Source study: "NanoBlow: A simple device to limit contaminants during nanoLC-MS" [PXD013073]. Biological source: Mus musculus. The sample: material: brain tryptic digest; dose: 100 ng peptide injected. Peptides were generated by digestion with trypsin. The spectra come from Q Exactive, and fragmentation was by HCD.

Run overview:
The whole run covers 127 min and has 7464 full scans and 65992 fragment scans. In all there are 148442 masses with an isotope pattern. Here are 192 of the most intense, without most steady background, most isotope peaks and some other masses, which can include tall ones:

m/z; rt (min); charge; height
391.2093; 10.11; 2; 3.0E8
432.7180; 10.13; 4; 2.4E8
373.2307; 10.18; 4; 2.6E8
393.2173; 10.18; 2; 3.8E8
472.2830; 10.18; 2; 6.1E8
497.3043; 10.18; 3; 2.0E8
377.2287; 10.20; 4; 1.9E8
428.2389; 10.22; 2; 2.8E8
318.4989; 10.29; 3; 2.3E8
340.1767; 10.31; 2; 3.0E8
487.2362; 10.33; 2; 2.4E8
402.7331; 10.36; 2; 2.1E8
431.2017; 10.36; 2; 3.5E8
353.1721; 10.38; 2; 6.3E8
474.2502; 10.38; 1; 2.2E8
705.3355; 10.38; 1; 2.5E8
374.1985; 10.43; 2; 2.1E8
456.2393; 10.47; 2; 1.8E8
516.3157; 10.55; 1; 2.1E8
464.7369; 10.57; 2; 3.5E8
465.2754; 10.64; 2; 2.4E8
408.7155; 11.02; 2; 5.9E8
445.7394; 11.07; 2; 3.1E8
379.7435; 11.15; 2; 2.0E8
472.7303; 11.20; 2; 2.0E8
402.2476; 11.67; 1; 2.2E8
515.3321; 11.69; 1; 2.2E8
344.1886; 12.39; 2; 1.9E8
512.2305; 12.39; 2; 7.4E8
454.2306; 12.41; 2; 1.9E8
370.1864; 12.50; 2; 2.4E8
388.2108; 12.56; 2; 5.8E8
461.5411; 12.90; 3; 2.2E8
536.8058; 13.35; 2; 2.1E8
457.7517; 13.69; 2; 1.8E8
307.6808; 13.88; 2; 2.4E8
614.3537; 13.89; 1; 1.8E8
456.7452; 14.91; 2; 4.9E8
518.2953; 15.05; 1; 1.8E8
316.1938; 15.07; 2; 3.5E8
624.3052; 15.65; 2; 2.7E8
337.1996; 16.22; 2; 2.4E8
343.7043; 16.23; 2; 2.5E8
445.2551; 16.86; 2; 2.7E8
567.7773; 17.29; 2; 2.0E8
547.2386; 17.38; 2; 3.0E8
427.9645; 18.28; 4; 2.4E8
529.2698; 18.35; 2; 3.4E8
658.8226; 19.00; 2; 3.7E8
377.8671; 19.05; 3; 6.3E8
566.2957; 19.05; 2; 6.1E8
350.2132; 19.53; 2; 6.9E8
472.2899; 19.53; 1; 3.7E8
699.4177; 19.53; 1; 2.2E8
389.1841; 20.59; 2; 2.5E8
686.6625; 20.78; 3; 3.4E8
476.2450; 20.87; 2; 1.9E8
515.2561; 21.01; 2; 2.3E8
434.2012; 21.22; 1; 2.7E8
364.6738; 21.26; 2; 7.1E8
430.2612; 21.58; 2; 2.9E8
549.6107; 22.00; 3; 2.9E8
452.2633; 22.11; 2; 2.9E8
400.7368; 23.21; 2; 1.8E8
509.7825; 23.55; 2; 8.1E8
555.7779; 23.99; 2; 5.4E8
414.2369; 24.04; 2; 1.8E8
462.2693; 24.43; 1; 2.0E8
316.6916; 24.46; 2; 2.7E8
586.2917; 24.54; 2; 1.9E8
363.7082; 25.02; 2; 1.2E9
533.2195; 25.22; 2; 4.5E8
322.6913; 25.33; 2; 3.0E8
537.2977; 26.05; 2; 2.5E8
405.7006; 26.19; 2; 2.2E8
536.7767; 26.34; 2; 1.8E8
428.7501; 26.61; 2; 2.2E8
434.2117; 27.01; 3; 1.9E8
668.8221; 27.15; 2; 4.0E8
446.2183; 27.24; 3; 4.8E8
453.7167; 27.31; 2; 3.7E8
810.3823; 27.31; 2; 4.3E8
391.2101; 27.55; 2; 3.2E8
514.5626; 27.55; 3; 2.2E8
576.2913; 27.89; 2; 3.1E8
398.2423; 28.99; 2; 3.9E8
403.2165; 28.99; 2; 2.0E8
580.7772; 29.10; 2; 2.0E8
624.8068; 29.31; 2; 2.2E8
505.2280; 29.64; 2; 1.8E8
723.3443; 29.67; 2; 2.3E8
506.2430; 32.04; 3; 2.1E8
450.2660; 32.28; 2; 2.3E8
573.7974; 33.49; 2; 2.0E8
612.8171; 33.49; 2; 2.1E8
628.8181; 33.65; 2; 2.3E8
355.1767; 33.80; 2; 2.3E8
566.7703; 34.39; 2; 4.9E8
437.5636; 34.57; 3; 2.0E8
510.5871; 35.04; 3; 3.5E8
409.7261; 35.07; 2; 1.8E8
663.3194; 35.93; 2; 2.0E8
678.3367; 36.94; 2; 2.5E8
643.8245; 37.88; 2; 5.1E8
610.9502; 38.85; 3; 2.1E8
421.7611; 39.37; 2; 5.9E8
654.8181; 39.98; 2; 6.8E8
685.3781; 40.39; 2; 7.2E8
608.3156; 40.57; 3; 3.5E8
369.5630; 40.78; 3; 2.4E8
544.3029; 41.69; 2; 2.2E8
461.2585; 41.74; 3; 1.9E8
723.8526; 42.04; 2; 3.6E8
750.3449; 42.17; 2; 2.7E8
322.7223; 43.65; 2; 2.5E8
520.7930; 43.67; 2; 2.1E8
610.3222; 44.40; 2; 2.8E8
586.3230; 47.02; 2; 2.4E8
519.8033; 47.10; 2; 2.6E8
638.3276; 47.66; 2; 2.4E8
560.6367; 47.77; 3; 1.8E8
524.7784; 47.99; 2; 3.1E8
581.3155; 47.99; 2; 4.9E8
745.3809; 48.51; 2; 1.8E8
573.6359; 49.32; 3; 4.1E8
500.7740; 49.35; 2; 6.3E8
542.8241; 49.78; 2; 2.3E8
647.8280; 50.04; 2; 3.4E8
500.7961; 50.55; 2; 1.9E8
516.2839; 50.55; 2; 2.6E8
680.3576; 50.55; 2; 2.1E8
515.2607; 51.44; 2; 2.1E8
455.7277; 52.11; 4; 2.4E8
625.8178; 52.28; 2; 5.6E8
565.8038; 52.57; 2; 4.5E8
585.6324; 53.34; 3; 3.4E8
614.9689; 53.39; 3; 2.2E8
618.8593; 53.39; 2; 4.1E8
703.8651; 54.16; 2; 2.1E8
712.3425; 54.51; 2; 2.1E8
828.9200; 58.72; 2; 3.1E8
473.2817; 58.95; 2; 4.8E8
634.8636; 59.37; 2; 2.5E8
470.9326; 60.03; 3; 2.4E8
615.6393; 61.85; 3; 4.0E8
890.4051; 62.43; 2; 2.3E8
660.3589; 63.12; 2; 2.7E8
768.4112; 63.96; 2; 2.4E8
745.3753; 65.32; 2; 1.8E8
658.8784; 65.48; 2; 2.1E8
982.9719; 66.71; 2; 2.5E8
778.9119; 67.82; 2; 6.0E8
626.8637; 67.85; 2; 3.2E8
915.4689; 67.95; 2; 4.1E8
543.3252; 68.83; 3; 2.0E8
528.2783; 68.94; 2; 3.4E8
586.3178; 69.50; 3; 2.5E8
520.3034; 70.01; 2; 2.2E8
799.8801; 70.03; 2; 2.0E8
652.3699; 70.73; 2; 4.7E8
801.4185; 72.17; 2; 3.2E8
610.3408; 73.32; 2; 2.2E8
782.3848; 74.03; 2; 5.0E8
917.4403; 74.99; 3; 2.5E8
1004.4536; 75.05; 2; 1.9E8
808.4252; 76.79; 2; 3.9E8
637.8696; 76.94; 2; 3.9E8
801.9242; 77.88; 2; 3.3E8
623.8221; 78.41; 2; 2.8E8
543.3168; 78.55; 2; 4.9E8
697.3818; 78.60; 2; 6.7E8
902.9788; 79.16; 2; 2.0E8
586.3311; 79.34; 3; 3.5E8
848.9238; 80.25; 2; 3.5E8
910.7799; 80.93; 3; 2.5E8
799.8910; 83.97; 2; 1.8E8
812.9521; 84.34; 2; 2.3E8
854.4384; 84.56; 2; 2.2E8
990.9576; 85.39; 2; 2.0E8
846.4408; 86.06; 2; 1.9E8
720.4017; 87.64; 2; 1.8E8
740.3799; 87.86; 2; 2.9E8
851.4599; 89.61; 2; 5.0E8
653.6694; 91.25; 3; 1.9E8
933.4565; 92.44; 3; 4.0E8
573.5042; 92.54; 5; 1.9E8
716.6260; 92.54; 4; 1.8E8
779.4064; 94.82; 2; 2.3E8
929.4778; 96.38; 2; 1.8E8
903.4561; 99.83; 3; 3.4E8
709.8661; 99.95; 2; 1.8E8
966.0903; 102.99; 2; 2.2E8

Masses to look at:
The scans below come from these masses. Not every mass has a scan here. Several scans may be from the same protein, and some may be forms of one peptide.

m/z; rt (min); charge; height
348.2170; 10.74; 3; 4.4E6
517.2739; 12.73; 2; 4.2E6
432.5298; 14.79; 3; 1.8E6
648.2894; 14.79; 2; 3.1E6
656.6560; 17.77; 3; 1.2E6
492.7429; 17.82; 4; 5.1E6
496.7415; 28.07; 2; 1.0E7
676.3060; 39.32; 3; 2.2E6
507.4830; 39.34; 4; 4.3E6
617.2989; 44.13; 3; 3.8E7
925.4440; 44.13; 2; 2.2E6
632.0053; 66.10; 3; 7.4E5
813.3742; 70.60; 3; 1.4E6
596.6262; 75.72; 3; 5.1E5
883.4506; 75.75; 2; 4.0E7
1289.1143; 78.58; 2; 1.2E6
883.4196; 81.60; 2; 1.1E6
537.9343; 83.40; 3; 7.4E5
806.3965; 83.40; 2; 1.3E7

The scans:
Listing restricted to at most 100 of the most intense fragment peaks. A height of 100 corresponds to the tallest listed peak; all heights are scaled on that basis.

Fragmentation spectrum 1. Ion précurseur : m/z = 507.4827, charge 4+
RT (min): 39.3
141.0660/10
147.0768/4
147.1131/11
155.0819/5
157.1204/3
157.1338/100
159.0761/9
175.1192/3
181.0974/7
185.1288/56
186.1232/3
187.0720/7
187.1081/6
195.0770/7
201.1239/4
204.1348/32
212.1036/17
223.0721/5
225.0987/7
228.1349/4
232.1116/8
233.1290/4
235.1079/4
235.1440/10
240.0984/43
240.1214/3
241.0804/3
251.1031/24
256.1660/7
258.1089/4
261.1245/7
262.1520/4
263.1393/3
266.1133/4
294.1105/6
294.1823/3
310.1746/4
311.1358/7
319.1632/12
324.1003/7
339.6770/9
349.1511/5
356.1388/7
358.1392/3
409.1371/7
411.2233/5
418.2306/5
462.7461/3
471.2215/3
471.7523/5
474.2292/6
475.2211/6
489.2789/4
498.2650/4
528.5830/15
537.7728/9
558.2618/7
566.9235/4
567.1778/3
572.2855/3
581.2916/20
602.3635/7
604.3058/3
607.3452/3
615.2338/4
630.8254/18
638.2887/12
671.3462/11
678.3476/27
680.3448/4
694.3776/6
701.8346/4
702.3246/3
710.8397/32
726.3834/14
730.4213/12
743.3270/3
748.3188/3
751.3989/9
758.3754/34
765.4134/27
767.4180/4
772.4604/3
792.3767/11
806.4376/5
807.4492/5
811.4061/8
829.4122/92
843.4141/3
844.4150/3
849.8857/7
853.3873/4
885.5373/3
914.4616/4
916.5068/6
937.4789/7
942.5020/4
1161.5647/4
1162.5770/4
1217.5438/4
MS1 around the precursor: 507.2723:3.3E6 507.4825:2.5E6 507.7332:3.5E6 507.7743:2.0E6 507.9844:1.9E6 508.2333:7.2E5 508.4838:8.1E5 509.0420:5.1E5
Sequences that fit:
1) EQADYC[Carbamidomethyl]VSHMKPYVDGK - 99%
Protein: Spectrin alpha chain, non-erythrocytic 1 (Sptan1, P16546)
Peak labels: y1+ = 147.11, y2-H2O+ = 186.12, y2-NH3+ = 187.11, y2+ = 204.13, b2-H2O+ = 240.10, b2-NH3+ = 241.08, b2+ = 258.11, b3-H2O+ = 311.14, y3+ = 319.16, y6++ = 339.68, internal SHM = 356.14, y4+ = 418.23, y12+++ = 474.23, y16++++ = 475.22, y13+++ = 528.58, y9++ = 537.77, y14+++ = 566.92, y10-H2O++ = 572.29, y5+ = 581.29, y11++ = 630.83, y6+ = 678.35, y12-H2O++ = 701.83, y12-NH3++ = 702.32, y12++ = 710.84, y13++ = 792.38, y7+ = 806.44, y14++ = 849.89, y8+ = 937.48, y10+ = 1161.56, y10+ iso1 = 1162.58

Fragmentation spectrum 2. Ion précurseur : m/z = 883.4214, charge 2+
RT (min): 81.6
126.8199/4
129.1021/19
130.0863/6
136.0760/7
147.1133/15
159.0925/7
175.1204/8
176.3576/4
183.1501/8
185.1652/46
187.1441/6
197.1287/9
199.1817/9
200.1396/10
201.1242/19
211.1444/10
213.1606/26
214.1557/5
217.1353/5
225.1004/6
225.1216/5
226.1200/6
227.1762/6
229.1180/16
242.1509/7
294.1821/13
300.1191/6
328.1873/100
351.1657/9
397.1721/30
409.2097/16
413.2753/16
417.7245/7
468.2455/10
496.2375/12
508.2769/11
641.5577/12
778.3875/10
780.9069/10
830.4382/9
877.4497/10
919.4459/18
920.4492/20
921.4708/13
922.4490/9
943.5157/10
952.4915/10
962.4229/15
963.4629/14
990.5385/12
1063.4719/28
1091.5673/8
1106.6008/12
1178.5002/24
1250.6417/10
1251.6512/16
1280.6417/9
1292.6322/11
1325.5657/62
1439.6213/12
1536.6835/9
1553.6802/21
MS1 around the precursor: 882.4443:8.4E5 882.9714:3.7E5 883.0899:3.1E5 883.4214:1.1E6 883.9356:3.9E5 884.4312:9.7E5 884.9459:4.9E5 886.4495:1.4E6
Sequences that fit:
1) VIDIFDTD[Dehydrated]GNGEVDFK - 60%
2) VIDIFDTDGNGE[Dehydrated]VDFK - 30%
3) another sequence or form - 10%
Too few site-determining ions to place the modification firmly.
Protein: Calcineurin subunit B type 1 (Ppp3r1, Q63810)
Peak labels under the best match: y1-H2O+ = 129.10, y1-NH3+ = 130.09, y1+ = 147.11, a2+ = 185.17, internal ID-CO = 201.12, b2+ = 213.16, internal ID = 229.12, y2+ = 294.18, b3+ = 328.19, y3+ = 409.21, y4+ = 508.28, y9+ = 962.42, y10+ = 1063.47, y11+ = 1178.50, y12+ = 1325.57, y14+ = 1553.68

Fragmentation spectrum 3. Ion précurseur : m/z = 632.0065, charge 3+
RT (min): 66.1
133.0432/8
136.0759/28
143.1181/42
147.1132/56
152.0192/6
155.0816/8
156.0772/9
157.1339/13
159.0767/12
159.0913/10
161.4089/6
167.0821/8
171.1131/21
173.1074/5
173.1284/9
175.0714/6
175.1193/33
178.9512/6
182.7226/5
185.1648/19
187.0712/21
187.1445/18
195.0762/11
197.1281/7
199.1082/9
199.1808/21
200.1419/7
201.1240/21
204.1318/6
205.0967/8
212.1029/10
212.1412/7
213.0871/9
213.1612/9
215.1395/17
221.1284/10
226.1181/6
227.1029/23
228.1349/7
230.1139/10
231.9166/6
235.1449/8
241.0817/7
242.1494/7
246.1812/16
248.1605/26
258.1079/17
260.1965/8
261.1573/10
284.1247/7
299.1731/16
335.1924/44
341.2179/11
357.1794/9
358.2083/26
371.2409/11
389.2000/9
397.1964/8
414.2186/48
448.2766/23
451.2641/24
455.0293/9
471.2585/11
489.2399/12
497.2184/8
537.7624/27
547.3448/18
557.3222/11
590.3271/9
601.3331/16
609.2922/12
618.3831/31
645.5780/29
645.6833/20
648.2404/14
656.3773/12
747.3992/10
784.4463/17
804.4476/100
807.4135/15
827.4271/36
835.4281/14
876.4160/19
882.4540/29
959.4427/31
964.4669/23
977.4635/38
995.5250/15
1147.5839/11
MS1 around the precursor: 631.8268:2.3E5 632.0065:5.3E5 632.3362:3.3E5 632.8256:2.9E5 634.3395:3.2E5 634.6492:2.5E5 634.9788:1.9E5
Sequences that fit:
1) KVGEGFEETLGEAVISTK - 65%
2) KVGEGFEETLGEAVLSTK - 35%
Leucine and isoleucine cannot be told apart here.
Protein: Alpha-internexin (Ina, P46660)
Peak labels under the best match: y1+ = 147.11, b4-NH3++ = 199.11, y2+ = 248.16, internal GEA = 258.11, y3+ = 335.19, internal GEAV = 357.18, y4+ = 448.28, b5+ = 471.26, b9++ = 489.24, y5+ = 547.34, y6+ = 618.38, y8+ = 804.45, b8+ = 876.42, b9-H2O+ = 959.44, b9+ = 977.46

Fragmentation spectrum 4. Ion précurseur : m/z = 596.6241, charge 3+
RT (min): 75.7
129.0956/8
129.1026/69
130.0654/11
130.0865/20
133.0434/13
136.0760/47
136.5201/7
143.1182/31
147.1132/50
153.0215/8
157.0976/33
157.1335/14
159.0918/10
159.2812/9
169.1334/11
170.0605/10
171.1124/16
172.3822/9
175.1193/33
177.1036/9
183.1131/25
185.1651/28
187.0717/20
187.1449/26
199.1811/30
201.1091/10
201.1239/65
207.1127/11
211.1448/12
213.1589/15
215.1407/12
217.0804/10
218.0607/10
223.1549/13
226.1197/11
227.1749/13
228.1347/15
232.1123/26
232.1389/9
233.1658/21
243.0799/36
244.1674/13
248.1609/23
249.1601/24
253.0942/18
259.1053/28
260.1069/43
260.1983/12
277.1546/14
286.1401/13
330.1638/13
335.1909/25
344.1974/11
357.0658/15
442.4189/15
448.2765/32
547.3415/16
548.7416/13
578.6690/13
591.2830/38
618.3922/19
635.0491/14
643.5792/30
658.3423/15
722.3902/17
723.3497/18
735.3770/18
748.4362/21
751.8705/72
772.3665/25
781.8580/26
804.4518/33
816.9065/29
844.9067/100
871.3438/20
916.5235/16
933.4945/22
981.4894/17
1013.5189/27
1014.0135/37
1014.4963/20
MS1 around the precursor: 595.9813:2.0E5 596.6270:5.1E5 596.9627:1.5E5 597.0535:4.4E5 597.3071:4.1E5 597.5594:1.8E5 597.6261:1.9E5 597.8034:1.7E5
Sequences that fit:
1) VGEGFEETLGEAVISTK + a sodium ion in place of a proton (+21.982 Da) (site open) - 55%
2) VGEGFEETLGEAVLSTK + a sodium ion in place of a proton (+21.982 Da) (site open) - 30%
Leucine and isoleucine cannot be told apart here.
Protein: Alpha-internexin (Ina, P46660)
Peak labels under the best match: a2+ = 129.10, y1-NH3+ = 130.09, y1+ = 147.11, b2+ = 157.10, y3-H2O++ = 159.09, y2+ = 248.16, b3+ = 286.14, y3+ = 335.19, y4+ = 448.28, y5+ = 547.34, y14++ = 751.87, y8+ = 804.45, y16++ = 844.91, b8+ = 871.34

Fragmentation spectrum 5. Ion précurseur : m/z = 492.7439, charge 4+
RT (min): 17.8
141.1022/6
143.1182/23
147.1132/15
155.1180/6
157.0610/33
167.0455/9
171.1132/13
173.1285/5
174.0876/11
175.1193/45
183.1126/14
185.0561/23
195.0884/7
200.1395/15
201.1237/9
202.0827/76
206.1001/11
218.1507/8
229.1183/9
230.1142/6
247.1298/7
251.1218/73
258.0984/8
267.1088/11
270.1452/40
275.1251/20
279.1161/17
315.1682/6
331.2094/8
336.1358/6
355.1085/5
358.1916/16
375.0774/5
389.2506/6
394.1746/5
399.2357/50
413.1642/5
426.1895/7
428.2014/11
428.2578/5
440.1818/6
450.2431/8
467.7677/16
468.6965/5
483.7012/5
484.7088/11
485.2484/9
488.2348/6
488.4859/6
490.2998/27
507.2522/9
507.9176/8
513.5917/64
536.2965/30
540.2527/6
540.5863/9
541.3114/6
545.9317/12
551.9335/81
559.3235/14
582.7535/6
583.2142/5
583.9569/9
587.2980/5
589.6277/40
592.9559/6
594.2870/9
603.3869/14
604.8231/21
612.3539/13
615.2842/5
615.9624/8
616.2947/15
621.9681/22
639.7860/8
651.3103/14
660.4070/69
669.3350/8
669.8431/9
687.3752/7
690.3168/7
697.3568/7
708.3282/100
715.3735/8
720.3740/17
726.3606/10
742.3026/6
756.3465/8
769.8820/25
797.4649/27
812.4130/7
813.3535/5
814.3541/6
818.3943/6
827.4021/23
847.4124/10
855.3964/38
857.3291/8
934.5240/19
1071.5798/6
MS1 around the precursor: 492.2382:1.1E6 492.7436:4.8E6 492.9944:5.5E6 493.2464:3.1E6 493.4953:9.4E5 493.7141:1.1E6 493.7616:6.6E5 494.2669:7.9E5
Sequences that fit:
1) SNIDSNEHHHHGITTIR - 99%
Protein: Phospholipid phosphatase-related protein type 4 (Plppr4, Q7TME0)
Peak labels: internal GI-CO = 143.12, internal GI = 171.11, a2+ = 174.09, y1+ = 175.12, b2-NH3+ = 185.06, internal HG = 195.09, internal ID-CO = 201.12, b2+ = 202.08, internal ID = 229.12, internal HH-CO = 247.13, internal EH = 267.11, internal HH = 275.13, b3+ = 315.17, y3+ = 389.25, y7++ = 399.24, b4-NH3+ = 413.16, b8-H2O++ = 440.18, y8++ = 467.77, p-H2O++++ = 488.23, p-NH3++++ = 488.49, y4+ = 490.30, y13+++ = 513.59, y9++ = 536.30, y14+++ = 551.93, y15+++ = 589.63, y5+ = 603.39, y10++ = 604.82, y6+ = 660.41, y11++ = 669.34, y12++ = 726.36, b7-H2O+ = 742.30, y13++ = 769.88, y7+ = 797.46, y14-H2O++ = 818.39, y14++ = 827.40, y8+ = 934.52, y9+ = 1071.58
Likely also present: MFGGSGTSSR (2+, m/z 493.72): b2+ = 279.12, b3+ = 336.14, y5+ = 507.25, y6+ = 594.29, y7+ = 651.31, y8+ = 708.33, y9+ = 855.40

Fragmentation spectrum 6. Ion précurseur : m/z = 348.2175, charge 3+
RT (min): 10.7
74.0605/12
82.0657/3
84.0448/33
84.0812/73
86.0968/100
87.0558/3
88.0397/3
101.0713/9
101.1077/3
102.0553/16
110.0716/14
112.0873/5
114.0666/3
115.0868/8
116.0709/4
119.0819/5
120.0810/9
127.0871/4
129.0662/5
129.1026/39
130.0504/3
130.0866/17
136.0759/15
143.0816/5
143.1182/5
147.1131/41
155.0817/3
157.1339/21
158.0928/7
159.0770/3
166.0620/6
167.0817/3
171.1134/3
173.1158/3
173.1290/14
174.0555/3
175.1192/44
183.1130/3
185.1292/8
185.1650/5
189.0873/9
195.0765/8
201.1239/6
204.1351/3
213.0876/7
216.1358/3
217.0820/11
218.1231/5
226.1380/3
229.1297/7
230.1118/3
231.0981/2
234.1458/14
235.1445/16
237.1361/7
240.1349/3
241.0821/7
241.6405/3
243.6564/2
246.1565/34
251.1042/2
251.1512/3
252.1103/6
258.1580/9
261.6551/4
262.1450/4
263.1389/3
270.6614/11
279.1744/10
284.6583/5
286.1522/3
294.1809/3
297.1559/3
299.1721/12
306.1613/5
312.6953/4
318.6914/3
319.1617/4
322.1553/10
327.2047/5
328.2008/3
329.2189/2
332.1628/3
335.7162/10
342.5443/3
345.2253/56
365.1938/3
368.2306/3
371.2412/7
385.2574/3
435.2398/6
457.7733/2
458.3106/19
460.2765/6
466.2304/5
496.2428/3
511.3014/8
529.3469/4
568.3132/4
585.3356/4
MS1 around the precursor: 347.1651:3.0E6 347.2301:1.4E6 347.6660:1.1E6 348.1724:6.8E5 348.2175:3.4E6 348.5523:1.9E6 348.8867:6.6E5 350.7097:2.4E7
Sequences that fit:
1) KKQEALVAR - 99%
Protein: Spectrin alpha chain, non-erythrocytic 1 (Sptan1, P16546)
Peak labels: imm E-H2O = 84.04, imm K-NH3 = 84.08, imm L/I = 86.10, imm Q = 101.07, a1+ = 101.11, imm E = 102.06, imm R-NH3 = 112.09, b2++ = 129.10, y1-NH3+ = 158.09, y3++ = 173.12, y1+ = 175.12, y2-NH3+ = 229.13, y2+ = 246.16, b5-NH3++ = 284.66, y3-NH3+ = 328.20, p-NH3+++ = 342.54, y3+ = 345.23, b3-NH3+ = 368.23, b3+ = 385.26, y8++ = 457.77, y4+ = 458.31, y5+ = 529.35, b5-NH3+ = 568.31, b5+ = 585.34

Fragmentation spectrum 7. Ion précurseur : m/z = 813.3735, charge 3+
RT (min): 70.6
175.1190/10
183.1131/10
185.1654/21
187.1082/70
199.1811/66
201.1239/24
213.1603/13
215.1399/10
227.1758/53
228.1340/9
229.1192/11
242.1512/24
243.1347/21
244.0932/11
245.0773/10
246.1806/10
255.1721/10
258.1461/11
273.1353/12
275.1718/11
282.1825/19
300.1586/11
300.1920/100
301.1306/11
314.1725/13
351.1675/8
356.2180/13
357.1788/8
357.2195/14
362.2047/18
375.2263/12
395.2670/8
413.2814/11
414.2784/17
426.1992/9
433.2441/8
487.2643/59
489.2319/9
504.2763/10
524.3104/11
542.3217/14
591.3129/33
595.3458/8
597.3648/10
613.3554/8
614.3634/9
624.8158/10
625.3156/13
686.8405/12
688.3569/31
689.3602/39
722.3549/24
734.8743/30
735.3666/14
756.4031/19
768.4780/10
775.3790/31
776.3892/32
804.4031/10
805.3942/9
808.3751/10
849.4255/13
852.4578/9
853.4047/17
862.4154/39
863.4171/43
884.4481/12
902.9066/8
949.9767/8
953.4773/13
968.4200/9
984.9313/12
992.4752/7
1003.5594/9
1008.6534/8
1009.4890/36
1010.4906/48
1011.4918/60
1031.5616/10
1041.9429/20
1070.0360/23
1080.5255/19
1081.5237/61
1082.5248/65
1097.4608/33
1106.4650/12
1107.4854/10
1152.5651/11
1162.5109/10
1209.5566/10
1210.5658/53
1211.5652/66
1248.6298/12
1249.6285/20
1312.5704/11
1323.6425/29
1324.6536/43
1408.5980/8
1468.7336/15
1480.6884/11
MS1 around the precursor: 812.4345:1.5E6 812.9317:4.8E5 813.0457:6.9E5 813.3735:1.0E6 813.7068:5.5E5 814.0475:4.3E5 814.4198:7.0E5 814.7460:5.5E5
Sequences that fit:
1) ILQ[Deamidated]DYVEHQVDDEMMSAASQK - 90%
2) ILQDYVEHQVDDEMMSAASQK as its M+1 isotope - 5%
A deamidated peptide is hard to tell from a heavier isotope of the unmodified one.
Protein: Asparagine synthetase [glutamine-hydrolyzing] (Asns, Q61024)
Peak labels under the best match: a2+ = 199.18, b2+ = 227.18, y2-NH3+ = 258.15, y2+ = 275.17, b3+ = 356.22, y3+ = 362.20, y4+ = 433.24, y5+ = 504.28, y6+ = 591.31, y7+ = 722.35, y8+ = 853.40, b7+ = 862.42, y16++ = 902.91, y18++ = 1041.94, y10+ = 1097.46, y19++ = 1106.47, b11-H2O+ = 1323.64, b11-H2O+ iso1 = 1324.65

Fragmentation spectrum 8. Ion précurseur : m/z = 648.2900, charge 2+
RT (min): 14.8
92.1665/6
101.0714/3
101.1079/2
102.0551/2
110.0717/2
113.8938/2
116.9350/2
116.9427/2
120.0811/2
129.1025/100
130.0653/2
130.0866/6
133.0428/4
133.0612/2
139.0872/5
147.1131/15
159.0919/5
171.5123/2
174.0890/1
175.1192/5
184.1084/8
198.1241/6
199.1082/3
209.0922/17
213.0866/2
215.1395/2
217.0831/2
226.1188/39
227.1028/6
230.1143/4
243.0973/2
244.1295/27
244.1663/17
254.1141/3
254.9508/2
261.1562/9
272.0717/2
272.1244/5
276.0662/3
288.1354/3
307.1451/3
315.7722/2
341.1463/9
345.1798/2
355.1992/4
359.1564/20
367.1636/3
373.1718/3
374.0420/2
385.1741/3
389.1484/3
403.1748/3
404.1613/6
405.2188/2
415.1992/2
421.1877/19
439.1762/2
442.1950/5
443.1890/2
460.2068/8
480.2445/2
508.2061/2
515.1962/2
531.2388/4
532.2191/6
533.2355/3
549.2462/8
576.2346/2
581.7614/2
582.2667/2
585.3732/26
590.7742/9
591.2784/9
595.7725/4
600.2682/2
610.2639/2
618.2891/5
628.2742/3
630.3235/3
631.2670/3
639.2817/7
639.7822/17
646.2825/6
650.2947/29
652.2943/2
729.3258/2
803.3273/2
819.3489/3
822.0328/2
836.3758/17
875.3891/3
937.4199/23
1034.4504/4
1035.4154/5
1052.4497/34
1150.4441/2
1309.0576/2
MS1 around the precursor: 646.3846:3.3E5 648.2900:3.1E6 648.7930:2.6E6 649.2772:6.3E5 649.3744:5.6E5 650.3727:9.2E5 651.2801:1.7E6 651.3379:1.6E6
Sequences that fit:
1) DKDTWTQC[Carbamidomethyl]NK - 99%
Protein: Disintegrin and metalloproteinase domain-containing protein 22 (Adam22, Q9R1V6)
Peak labels: imm Q = 101.07, imm K = 101.11, y1-H2O+ = 129.10, y1-NH3+ = 130.09, imm C(cam) = 133.04, y1+ = 147.11, imm W = 159.09, internal DT = 217.08, b2-H2O+ = 226.12, b2-NH3+ = 227.10, internal TQ = 230.11, b2+ = 244.13, y2+ = 261.16, internal TW = 288.14, b3-H2O+ = 341.15, internal KDT = 345.18, b3+ = 359.16, y3-H2O+ = 403.17, y3-NH3+ = 404.16, y3+ = 421.19, b4-H2O+ = 442.20, b4+ = 460.21, y4-H2O+ = 531.24, y4-NH3+ = 532.22, y4+ = 549.25, y9-NH3++ = 582.27, y9++ = 590.77, y9++ iso1 = 591.28, a5+ = 618.29, b5-H2O+ = 628.27, p-H2O++ = 639.28, p-NH3++ = 639.78, b5+ = 646.28, y5+ = 650.29, b6-H2O+ = 729.33, y6-NH3+ = 819.35, y6+ = 836.38, b7+ = 875.39, y7+ = 937.42, b8+ = 1035.42, y8+ = 1052.45

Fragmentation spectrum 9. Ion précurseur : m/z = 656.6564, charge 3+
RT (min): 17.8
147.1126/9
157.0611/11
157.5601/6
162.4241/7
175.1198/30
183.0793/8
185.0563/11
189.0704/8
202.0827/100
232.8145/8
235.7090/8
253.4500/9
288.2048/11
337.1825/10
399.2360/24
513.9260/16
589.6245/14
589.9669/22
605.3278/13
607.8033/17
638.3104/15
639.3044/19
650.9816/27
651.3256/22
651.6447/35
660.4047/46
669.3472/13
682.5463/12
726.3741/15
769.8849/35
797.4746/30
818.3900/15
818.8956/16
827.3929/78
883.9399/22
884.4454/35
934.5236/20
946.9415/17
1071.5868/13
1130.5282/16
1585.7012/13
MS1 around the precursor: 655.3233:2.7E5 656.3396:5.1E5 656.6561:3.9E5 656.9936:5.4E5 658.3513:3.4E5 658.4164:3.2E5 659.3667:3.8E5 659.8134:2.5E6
The same neutral mass as scan 5, at another charge and at about the same time. The peaks in common include scan 5's y7+, y7++, y8+, y9+, y11++, y12++, y13++ and y14++.
Sequences that fit:
1) SNIDSNEHHHHGITTIR - 99%
Protein: Phospholipid phosphatase-related protein type 4 (Plppr4, Q7TME0)
Peak labels: y1+ = 175.12, b2-NH3+ = 185.06, b2+ = 202.08, y2+ = 288.20, y7++ = 399.24, p-NH3+++ = 650.98, y6+ = 660.40, y11++ = 669.35, y12++ = 726.37, y13++ = 769.88, y7+ = 797.47, y14-H2O++ = 818.39, y14-H2O++ iso1 = 818.90, y14++ = 827.39, y15++ = 883.94, y15++ iso1 = 884.45, y8+ = 934.52, y9+ = 1071.59

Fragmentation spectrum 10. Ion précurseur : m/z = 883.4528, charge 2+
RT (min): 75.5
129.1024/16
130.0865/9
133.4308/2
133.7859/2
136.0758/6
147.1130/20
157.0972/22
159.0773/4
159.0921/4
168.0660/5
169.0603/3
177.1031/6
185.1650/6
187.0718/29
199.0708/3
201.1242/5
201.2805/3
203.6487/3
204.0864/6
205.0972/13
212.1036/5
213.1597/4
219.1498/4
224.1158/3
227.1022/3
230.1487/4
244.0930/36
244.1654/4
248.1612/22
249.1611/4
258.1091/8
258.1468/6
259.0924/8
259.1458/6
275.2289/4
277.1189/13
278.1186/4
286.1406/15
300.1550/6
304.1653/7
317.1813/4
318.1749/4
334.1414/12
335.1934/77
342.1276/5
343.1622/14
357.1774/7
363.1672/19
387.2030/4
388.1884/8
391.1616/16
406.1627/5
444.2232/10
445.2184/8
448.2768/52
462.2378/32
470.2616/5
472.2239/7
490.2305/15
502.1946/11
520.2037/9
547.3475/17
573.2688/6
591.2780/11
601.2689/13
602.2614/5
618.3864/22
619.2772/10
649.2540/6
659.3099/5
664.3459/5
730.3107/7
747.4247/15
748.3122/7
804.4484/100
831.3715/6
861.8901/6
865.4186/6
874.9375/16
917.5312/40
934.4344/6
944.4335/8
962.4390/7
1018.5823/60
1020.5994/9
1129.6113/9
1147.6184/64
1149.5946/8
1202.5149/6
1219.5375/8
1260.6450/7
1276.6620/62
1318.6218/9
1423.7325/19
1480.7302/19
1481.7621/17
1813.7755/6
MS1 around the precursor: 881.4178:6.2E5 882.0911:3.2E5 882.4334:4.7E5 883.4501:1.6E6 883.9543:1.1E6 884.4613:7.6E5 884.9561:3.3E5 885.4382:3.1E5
Sequences that fit:
1) VGEGFEETLGEAVISTK - 50%
2) VGEGFEETLGEAVLSTK - 50%
Leucine and isoleucine cannot be told apart here.
Protein: Alpha-internexin (Ina, P46660)
Peak labels under the best match: a2+ = 129.10, y1-NH3+ = 130.09, y1+ = 147.11, b2+ = 157.10, internal GE-CO = 159.08, internal GE-H2O = 169.06, internal GF-CO = 177.10, internal VI-CO = 185.17, internal GE = 187.07, internal IS = 201.12, internal GF = 205.10, internal VI = 213.16, y2-H2O+ = 230.15, internal GEG = 244.09, y2+ = 248.16, internal GEA = 258.11, a3+ = 258.15, internal EE = 259.09, internal FE = 277.12, b3+ = 286.14, internal LGE = 300.16, y3-H2O+ = 317.18, internal EGF = 334.14, y3+ = 335.19, b4+ = 343.16, internal GEAV = 357.18, internal GEGF = 391.16, internal FEE = 406.16, y4+ = 448.28, a5+ = 462.24, b5-H2O+ = 472.22, b5+ = 490.23, y5+ = 547.35, a6+ = 591.28, b6-H2O+ = 601.27, y6+ = 618.39, b6+ = 619.28, b7-H2O+ = 730.31, y7+ = 747.42, b7+ = 748.31, y8+ = 804.45, p-NH3++ = 874.94, y9+ = 917.53, b9-H2O+ = 944.43, b9+ = 962.44, y10+ = 1018.58, y11-H2O+ = 1129.61, y11+ = 1147.62, b12+ = 1219.54, y12+ = 1276.66, b13+ = 1318.62, y13+ = 1423.73

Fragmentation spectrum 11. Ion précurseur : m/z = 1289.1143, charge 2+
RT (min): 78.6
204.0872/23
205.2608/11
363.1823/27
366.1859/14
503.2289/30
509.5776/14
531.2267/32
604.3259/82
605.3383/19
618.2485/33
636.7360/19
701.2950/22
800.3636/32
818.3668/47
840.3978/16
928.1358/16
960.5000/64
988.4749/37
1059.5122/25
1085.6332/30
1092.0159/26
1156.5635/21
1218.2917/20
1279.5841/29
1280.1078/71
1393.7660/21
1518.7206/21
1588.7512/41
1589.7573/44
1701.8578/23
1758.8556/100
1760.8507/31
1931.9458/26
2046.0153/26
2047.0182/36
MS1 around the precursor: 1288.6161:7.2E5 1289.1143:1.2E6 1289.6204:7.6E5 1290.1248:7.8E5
Sequences that fit:
1) YTEHSTVGLAQQWDQLDQLGMR as its M+1 isotope - 90%
Protein: Spectrin alpha chain, non-erythrocytic 1 (Sptan1, P16546)
Peak labels: y3+ = 363.18, a4+ = 503.23, b4+ = 531.23, y5+ = 604.33, b5+ = 618.25, b6-H2O+ = 701.30, b7-H2O+ = 800.36, b7+ = 818.37, y8+ = 960.50, b9+ = 988.47, b10+ = 1059.51, y19++ = 1092.02, y20++ = 1156.56, p-H2O++ = 1279.58, p-NH3++ = 1280.11, y13+ = 1588.75, y13+ iso1 = 1589.76, y14+ = 1701.86, y15+ = 1758.86, y18+ = 2046.02, y18+ iso1 = 2047.02

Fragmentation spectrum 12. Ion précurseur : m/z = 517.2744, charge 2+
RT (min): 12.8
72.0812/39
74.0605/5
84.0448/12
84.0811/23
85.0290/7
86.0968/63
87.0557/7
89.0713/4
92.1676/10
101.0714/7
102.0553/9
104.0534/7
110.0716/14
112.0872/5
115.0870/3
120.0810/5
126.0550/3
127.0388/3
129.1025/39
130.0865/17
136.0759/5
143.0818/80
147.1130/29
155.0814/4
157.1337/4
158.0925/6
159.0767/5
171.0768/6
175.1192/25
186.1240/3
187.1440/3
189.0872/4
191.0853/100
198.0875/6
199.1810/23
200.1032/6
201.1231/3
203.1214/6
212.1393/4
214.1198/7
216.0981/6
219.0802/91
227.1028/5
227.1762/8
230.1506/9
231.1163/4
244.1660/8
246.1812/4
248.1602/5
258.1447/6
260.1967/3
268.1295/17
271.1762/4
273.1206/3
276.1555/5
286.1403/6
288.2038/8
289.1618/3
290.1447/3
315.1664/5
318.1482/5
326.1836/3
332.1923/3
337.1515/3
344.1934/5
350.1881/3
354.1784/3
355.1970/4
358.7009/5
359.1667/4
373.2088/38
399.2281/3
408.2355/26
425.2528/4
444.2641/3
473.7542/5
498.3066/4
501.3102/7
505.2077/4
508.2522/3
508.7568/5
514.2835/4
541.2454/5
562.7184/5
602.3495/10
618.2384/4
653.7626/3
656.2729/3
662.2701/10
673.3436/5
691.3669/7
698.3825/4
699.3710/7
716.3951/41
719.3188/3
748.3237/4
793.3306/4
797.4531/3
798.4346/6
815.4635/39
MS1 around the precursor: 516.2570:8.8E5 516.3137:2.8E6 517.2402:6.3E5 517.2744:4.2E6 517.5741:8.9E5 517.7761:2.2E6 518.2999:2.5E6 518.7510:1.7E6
Sequences that fit:
1) SMVNTKPEK - 99%
Protein: Hsp90 co-chaperone Cdc37 (Cdc37, Q61081)
Peak labels: imm V = 72.08, imm T = 74.06, imm E-H2O = 84.04, imm K-NH3 = 84.08, imm N = 87.06, imm E = 102.06, imm M = 104.05, y1-H2O+ = 129.10, y1-NH3+ = 130.09, y1+ = 147.11, internal VN-CO = 186.12, a2+ = 191.09, internal NT-H2O = 198.09, internal MV-CO = 203.12, internal TK-H2O = 212.14, internal VN = 214.12, internal NT = 216.10, b2+ = 219.08, internal PE = 227.10, internal TK = 230.15, internal MV = 231.12, y2-H2O+ = 258.14, y2+ = 276.16, internal VNT = 315.17, b3+ = 318.15, internal NTK-H2O = 326.18, internal NTK = 344.19, y6-NH3++ = 350.19, y3-H2O+ = 355.20, y6++ = 358.70, y3+ = 373.21, y7-H2O++ = 399.23, y7++ = 408.24, y8++ = 473.75, p-NH3++ = 508.76, y5+ = 602.35, y6-H2O+ = 698.38, y6-NH3+ = 699.37, y6+ = 716.40, y7-H2O+ = 797.45, y7-NH3+ = 798.43, y7+ = 815.46

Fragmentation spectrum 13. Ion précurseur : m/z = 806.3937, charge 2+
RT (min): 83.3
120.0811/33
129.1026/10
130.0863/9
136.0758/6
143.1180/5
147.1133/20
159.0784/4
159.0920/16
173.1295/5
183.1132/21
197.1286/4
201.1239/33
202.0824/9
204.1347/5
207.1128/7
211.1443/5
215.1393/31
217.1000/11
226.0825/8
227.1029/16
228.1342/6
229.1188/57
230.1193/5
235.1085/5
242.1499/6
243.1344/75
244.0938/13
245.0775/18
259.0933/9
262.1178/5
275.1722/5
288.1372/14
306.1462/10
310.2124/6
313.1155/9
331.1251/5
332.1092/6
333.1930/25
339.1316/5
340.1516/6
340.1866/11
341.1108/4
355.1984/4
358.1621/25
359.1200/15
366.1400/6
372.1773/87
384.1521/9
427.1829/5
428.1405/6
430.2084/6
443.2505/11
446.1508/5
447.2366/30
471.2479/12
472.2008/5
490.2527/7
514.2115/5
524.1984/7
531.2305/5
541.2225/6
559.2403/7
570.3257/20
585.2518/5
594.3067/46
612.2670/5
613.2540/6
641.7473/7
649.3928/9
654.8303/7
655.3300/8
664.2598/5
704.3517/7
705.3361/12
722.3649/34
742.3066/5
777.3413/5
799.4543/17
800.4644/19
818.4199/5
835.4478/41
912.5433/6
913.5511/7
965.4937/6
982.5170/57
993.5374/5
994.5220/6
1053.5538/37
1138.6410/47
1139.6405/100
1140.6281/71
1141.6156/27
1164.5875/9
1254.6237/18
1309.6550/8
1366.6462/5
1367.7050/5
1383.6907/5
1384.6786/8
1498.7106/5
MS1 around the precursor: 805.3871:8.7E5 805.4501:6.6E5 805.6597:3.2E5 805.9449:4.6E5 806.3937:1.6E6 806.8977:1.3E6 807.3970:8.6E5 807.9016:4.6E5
Sequences that fit:
1) LDENSAFLQFNWK - 99%
Protein: Spectrin alpha chain, non-erythrocytic 1 (Sptan1, P16546)
Peak labels: imm F = 120.08, y1-H2O+ = 129.10, y1-NH3+ = 130.09, y1+ = 147.11, imm W = 159.09, a2+ = 201.12, b2+ = 229.12, internal SAF-H2O = 288.14, internal SAF = 306.15, internal ENS-H2O = 313.12, internal ENS = 331.13, y2+ = 333.19, b3-H2O+ = 340.15, internal DEN-H2O = 341.11, b3+ = 358.16, internal DEN = 359.12, y3-NH3+ = 430.21, internal DENS = 446.15, y3+ = 447.24, b4+ = 472.20, b5-H2O+ = 541.22, b5+ = 559.24, y4+ = 594.31, b6-H2O+ = 612.27, b6-NH3+ = 613.25, y5-NH3+ = 705.34, y5+ = 722.36, b7+ = 777.34, y6-NH3+ = 818.42, y6+ = 835.45, y7-NH3+ = 965.49, y7+ = 982.52, y8+ = 1053.55, y10+ = 1254.62, y11-NH3+ = 1366.65, y12+ = 1498.71

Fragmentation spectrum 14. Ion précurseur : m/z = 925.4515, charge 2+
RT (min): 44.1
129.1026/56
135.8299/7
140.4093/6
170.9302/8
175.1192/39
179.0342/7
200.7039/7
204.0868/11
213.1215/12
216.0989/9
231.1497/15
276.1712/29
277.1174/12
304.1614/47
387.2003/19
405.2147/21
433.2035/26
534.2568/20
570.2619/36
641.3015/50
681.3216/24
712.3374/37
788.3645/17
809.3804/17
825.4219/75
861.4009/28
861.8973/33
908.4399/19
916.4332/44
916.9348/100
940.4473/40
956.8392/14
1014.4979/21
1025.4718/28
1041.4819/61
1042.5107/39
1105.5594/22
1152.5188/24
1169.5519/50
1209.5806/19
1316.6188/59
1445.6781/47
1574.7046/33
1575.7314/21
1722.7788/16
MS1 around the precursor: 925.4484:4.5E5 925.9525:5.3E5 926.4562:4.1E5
Sequences that fit:
1) KFEEFQTDLAAHEER - 99%
Protein: Spectrin alpha chain, non-erythrocytic 1 (Sptan1, P16546)
Peak labels: y1+ = 175.12, b2+ = 276.17, internal FE = 277.12, y2+ = 304.16, b3-H2O+ = 387.20, b3+ = 405.21, y3+ = 433.20, b4+ = 534.26, y4+ = 570.26, y5+ = 641.30, b5+ = 681.32, y6+ = 712.34, b6+ = 809.38, y7+ = 825.42, y14++ = 861.40, y14++ iso1 = 861.90, p-H2O++ = 916.43, p-NH3++ = 916.93, y8+ = 940.45, b8+ = 1025.47, y9+ = 1041.48, y10-NH3+ = 1152.52, y10+ = 1169.55, b10+ = 1209.58, y11+ = 1316.62, y12+ = 1445.68, y13+ = 1574.70

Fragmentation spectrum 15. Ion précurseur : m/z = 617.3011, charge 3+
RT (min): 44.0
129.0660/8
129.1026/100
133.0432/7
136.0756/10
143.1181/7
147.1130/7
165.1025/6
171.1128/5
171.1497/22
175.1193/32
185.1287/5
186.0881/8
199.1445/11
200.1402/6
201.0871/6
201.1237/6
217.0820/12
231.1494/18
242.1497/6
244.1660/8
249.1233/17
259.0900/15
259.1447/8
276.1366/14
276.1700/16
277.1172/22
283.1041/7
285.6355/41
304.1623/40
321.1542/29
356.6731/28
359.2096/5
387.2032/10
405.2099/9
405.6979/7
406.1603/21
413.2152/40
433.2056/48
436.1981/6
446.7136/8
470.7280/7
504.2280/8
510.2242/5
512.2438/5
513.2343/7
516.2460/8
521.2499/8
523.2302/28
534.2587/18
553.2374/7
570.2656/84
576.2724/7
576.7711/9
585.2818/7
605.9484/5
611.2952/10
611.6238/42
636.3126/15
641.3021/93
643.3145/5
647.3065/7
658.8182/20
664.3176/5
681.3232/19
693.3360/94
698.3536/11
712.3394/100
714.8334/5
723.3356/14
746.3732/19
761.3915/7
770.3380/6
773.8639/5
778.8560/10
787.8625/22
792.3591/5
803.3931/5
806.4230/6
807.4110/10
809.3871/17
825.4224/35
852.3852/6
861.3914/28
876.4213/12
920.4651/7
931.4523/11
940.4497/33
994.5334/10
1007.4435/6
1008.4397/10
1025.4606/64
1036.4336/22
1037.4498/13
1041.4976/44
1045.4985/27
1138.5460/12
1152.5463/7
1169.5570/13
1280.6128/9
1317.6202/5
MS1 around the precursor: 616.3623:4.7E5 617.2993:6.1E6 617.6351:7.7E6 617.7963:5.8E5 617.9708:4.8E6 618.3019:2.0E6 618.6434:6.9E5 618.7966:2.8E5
The same neutral mass as scan 14, in a different charge state and at about the same time. Shared peaks include scan 14's y4+, y5+, y6+, y7+, y8+, y9+, y10+ and y14++.
Sequences that fit:
1) KFEEFQTDLAAHEER - 99%
Protein: Spectrin alpha chain, non-erythrocytic 1 (Sptan1, P16546)
Peak labels: y1+ = 175.12, internal LA = 185.13, internal TD = 217.08, internal FE-CO = 249.12, b2-NH3+ = 259.14, internal FQ = 276.14, b2+ = 276.17, internal FE = 277.12, y4++ = 285.64, y2+ = 304.16, y5++ = 321.15, y6++ = 356.67, b3-H2O+ = 387.20, b3+ = 405.21, internal FEE = 406.16, y7++ = 413.22, y3+ = 433.21, b7-H2O++ = 446.71, y8++ = 470.73, b8-H2O++ = 504.23, y9-H2O++ = 512.24, b8++ = 513.23, b4-H2O+ = 516.25, y9++ = 521.25, b4+ = 534.26, y4-NH3+ = 553.24, y4+ = 570.27, y10-H2O++ = 576.27, y10-NH3++ = 576.77, y10++ = 585.28, p-H2O+++ = 611.30, p-NH3+++ = 611.62, y5+ = 641.30, y11++ = 658.82, b5+ = 681.32, y6+ = 712.34, y12++ = 723.34, b13++ = 773.86, y13-H2O++ = 778.86, y13++ = 787.86, b6-NH3+ = 792.36, y7-H2O+ = 807.41, b6+ = 809.39, y7+ = 825.42, y14-H2O++ = 852.39, y14++ = 861.39, y8+ = 940.45, b8-H2O+ = 1007.44, b8-NH3+ = 1008.44, b8+ = 1025.46, y9+ = 1041.50, b9+ = 1138.55, y10+ = 1169.56, b11+ = 1280.61
Likely also present: KPEEYVGQNIGLSTC[Carbamidomethyl]R (3+, m/z 617.64): y3+ = 436.20, y4+ = 523.23, y5+ = 636.31, b5+ = 647.31, y6+ = 693.34, b6+ = 746.37, b7+ = 803.39, y7+ = 806.42, y8+ = 920.47, b8+ = 931.45, b9+ = 1045.50

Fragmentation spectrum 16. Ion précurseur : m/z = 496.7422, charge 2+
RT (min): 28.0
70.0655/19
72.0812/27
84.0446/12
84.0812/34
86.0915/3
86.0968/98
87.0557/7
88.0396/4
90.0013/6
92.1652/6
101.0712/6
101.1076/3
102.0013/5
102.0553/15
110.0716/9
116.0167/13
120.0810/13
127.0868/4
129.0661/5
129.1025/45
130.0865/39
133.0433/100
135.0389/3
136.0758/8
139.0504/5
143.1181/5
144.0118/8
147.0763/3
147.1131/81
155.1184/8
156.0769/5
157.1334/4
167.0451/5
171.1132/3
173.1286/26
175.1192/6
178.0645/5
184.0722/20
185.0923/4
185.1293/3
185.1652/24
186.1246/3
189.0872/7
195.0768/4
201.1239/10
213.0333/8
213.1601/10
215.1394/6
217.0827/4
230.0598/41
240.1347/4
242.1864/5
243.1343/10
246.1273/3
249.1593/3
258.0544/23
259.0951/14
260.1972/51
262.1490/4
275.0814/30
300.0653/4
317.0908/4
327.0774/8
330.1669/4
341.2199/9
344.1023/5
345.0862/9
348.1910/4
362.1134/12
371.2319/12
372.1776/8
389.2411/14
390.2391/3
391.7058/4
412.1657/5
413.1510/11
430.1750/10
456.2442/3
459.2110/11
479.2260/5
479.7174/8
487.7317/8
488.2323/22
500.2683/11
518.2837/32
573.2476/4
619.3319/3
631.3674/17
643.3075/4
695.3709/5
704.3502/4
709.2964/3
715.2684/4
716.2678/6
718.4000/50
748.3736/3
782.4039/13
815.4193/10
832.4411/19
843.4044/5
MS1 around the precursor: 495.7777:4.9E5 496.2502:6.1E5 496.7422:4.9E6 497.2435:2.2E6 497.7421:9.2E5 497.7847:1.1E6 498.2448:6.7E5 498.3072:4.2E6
Sequences that fit:
1) C[Carbamidomethyl]NSLEEIK - 99%
Protein: Spectrin alpha chain, non-erythrocytic 1 (Sptan1, P16546)
Peak labels: imm E-H2O = 84.04, imm K-NH3 = 84.08, imm L/I = 86.10, imm N = 87.06, imm K = 101.11, imm E = 102.06, y1-H2O+ = 129.10, y1-NH3+ = 130.09, a1+ = 133.04, y1+ = 147.11, internal SL-CO = 173.13, internal SL = 201.12, internal LE-CO = 215.14, y2-H2O+ = 242.19, internal LE = 243.13, b2-NH3+ = 258.05, internal EE = 259.10, y2+ = 260.20, b2+ = 275.08, internal SLE = 330.17, b3-H2O+ = 344.10, b3-NH3+ = 345.09, b3+ = 362.11, y3-H2O+ = 371.23, internal LEE = 372.18, y3+ = 389.24, internal SLEE = 459.21, p-H2O++ = 487.73, p-NH3++ = 488.23, y4-H2O+ = 500.27, y4+ = 518.28, y5+ = 631.37, b6-H2O+ = 715.27, y6+ = 718.40, y7-NH3+ = 815.42, y7+ = 832.44

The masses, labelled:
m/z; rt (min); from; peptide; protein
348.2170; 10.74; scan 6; KKQEALVAR; Sptan1
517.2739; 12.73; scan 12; SMVNTKPEK; Cdc37
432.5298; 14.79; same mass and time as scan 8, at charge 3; DKDTWTQC[Carbamidomethyl]NK; Adam22
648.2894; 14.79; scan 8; DKDTWTQC[Carbamidomethyl]NK; Adam22
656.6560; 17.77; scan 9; SNIDSNEHHHHGITTIR; Plppr4
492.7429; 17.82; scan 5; SNIDSNEHHHHGITTIR; Plppr4
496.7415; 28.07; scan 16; C[Carbamidomethyl]NSLEEIK; Sptan1
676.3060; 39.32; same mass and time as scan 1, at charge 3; EQADYC[Carbamidomethyl]VSHMKPYVDGK; Sptan1
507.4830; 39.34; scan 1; EQADYC[Carbamidomethyl]VSHMKPYVDGK; Sptan1
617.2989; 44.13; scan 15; KFEEFQTDLAAHEER; Sptan1
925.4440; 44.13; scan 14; KFEEFQTDLAAHEER; Sptan1
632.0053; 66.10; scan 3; KVGEGFEETLGEAVISTK (I or L uncertain); Ina
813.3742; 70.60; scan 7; ILQ[Deamidated]DYVEHQVDDEMMSAASQK; Asns
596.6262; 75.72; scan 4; VGEGFEETLGEAVISTK with a sodium ion in place of a proton (+21.982 Da) (unlocalised) (I or L uncertain); Ina
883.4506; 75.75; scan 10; VGEGFEETLGEAVISTK (I or L uncertain); Ina
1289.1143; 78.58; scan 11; YTEHSTVGLAQQWDQLDQLGMR as its M+1 isotope; Sptan1
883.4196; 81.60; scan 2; VIDIFDTD[Dehydrated]GNGEVDFK (site uncertain); Ppp3r1
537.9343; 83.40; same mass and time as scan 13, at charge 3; LDENSAFLQFNWK; Sptan1
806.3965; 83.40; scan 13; LDENSAFLQFNWK; Sptan1

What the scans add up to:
- Scans 1, 6, 11, 13, 14, 15 and 16: 6 peptides of Spectrin alpha chain, non-erythrocytic 1 (Sptan1, P16546). These scans cover residues 190-204, 757-765, 1972-1984, 2120-2127, 2282-2303 and 2436-2452 of its 2472 residues.
- Scans 3, 4 and 10: 2 peptides of Alpha-internexin (Ina, P46660). These scans cover residues 467-484 of its 501 residues.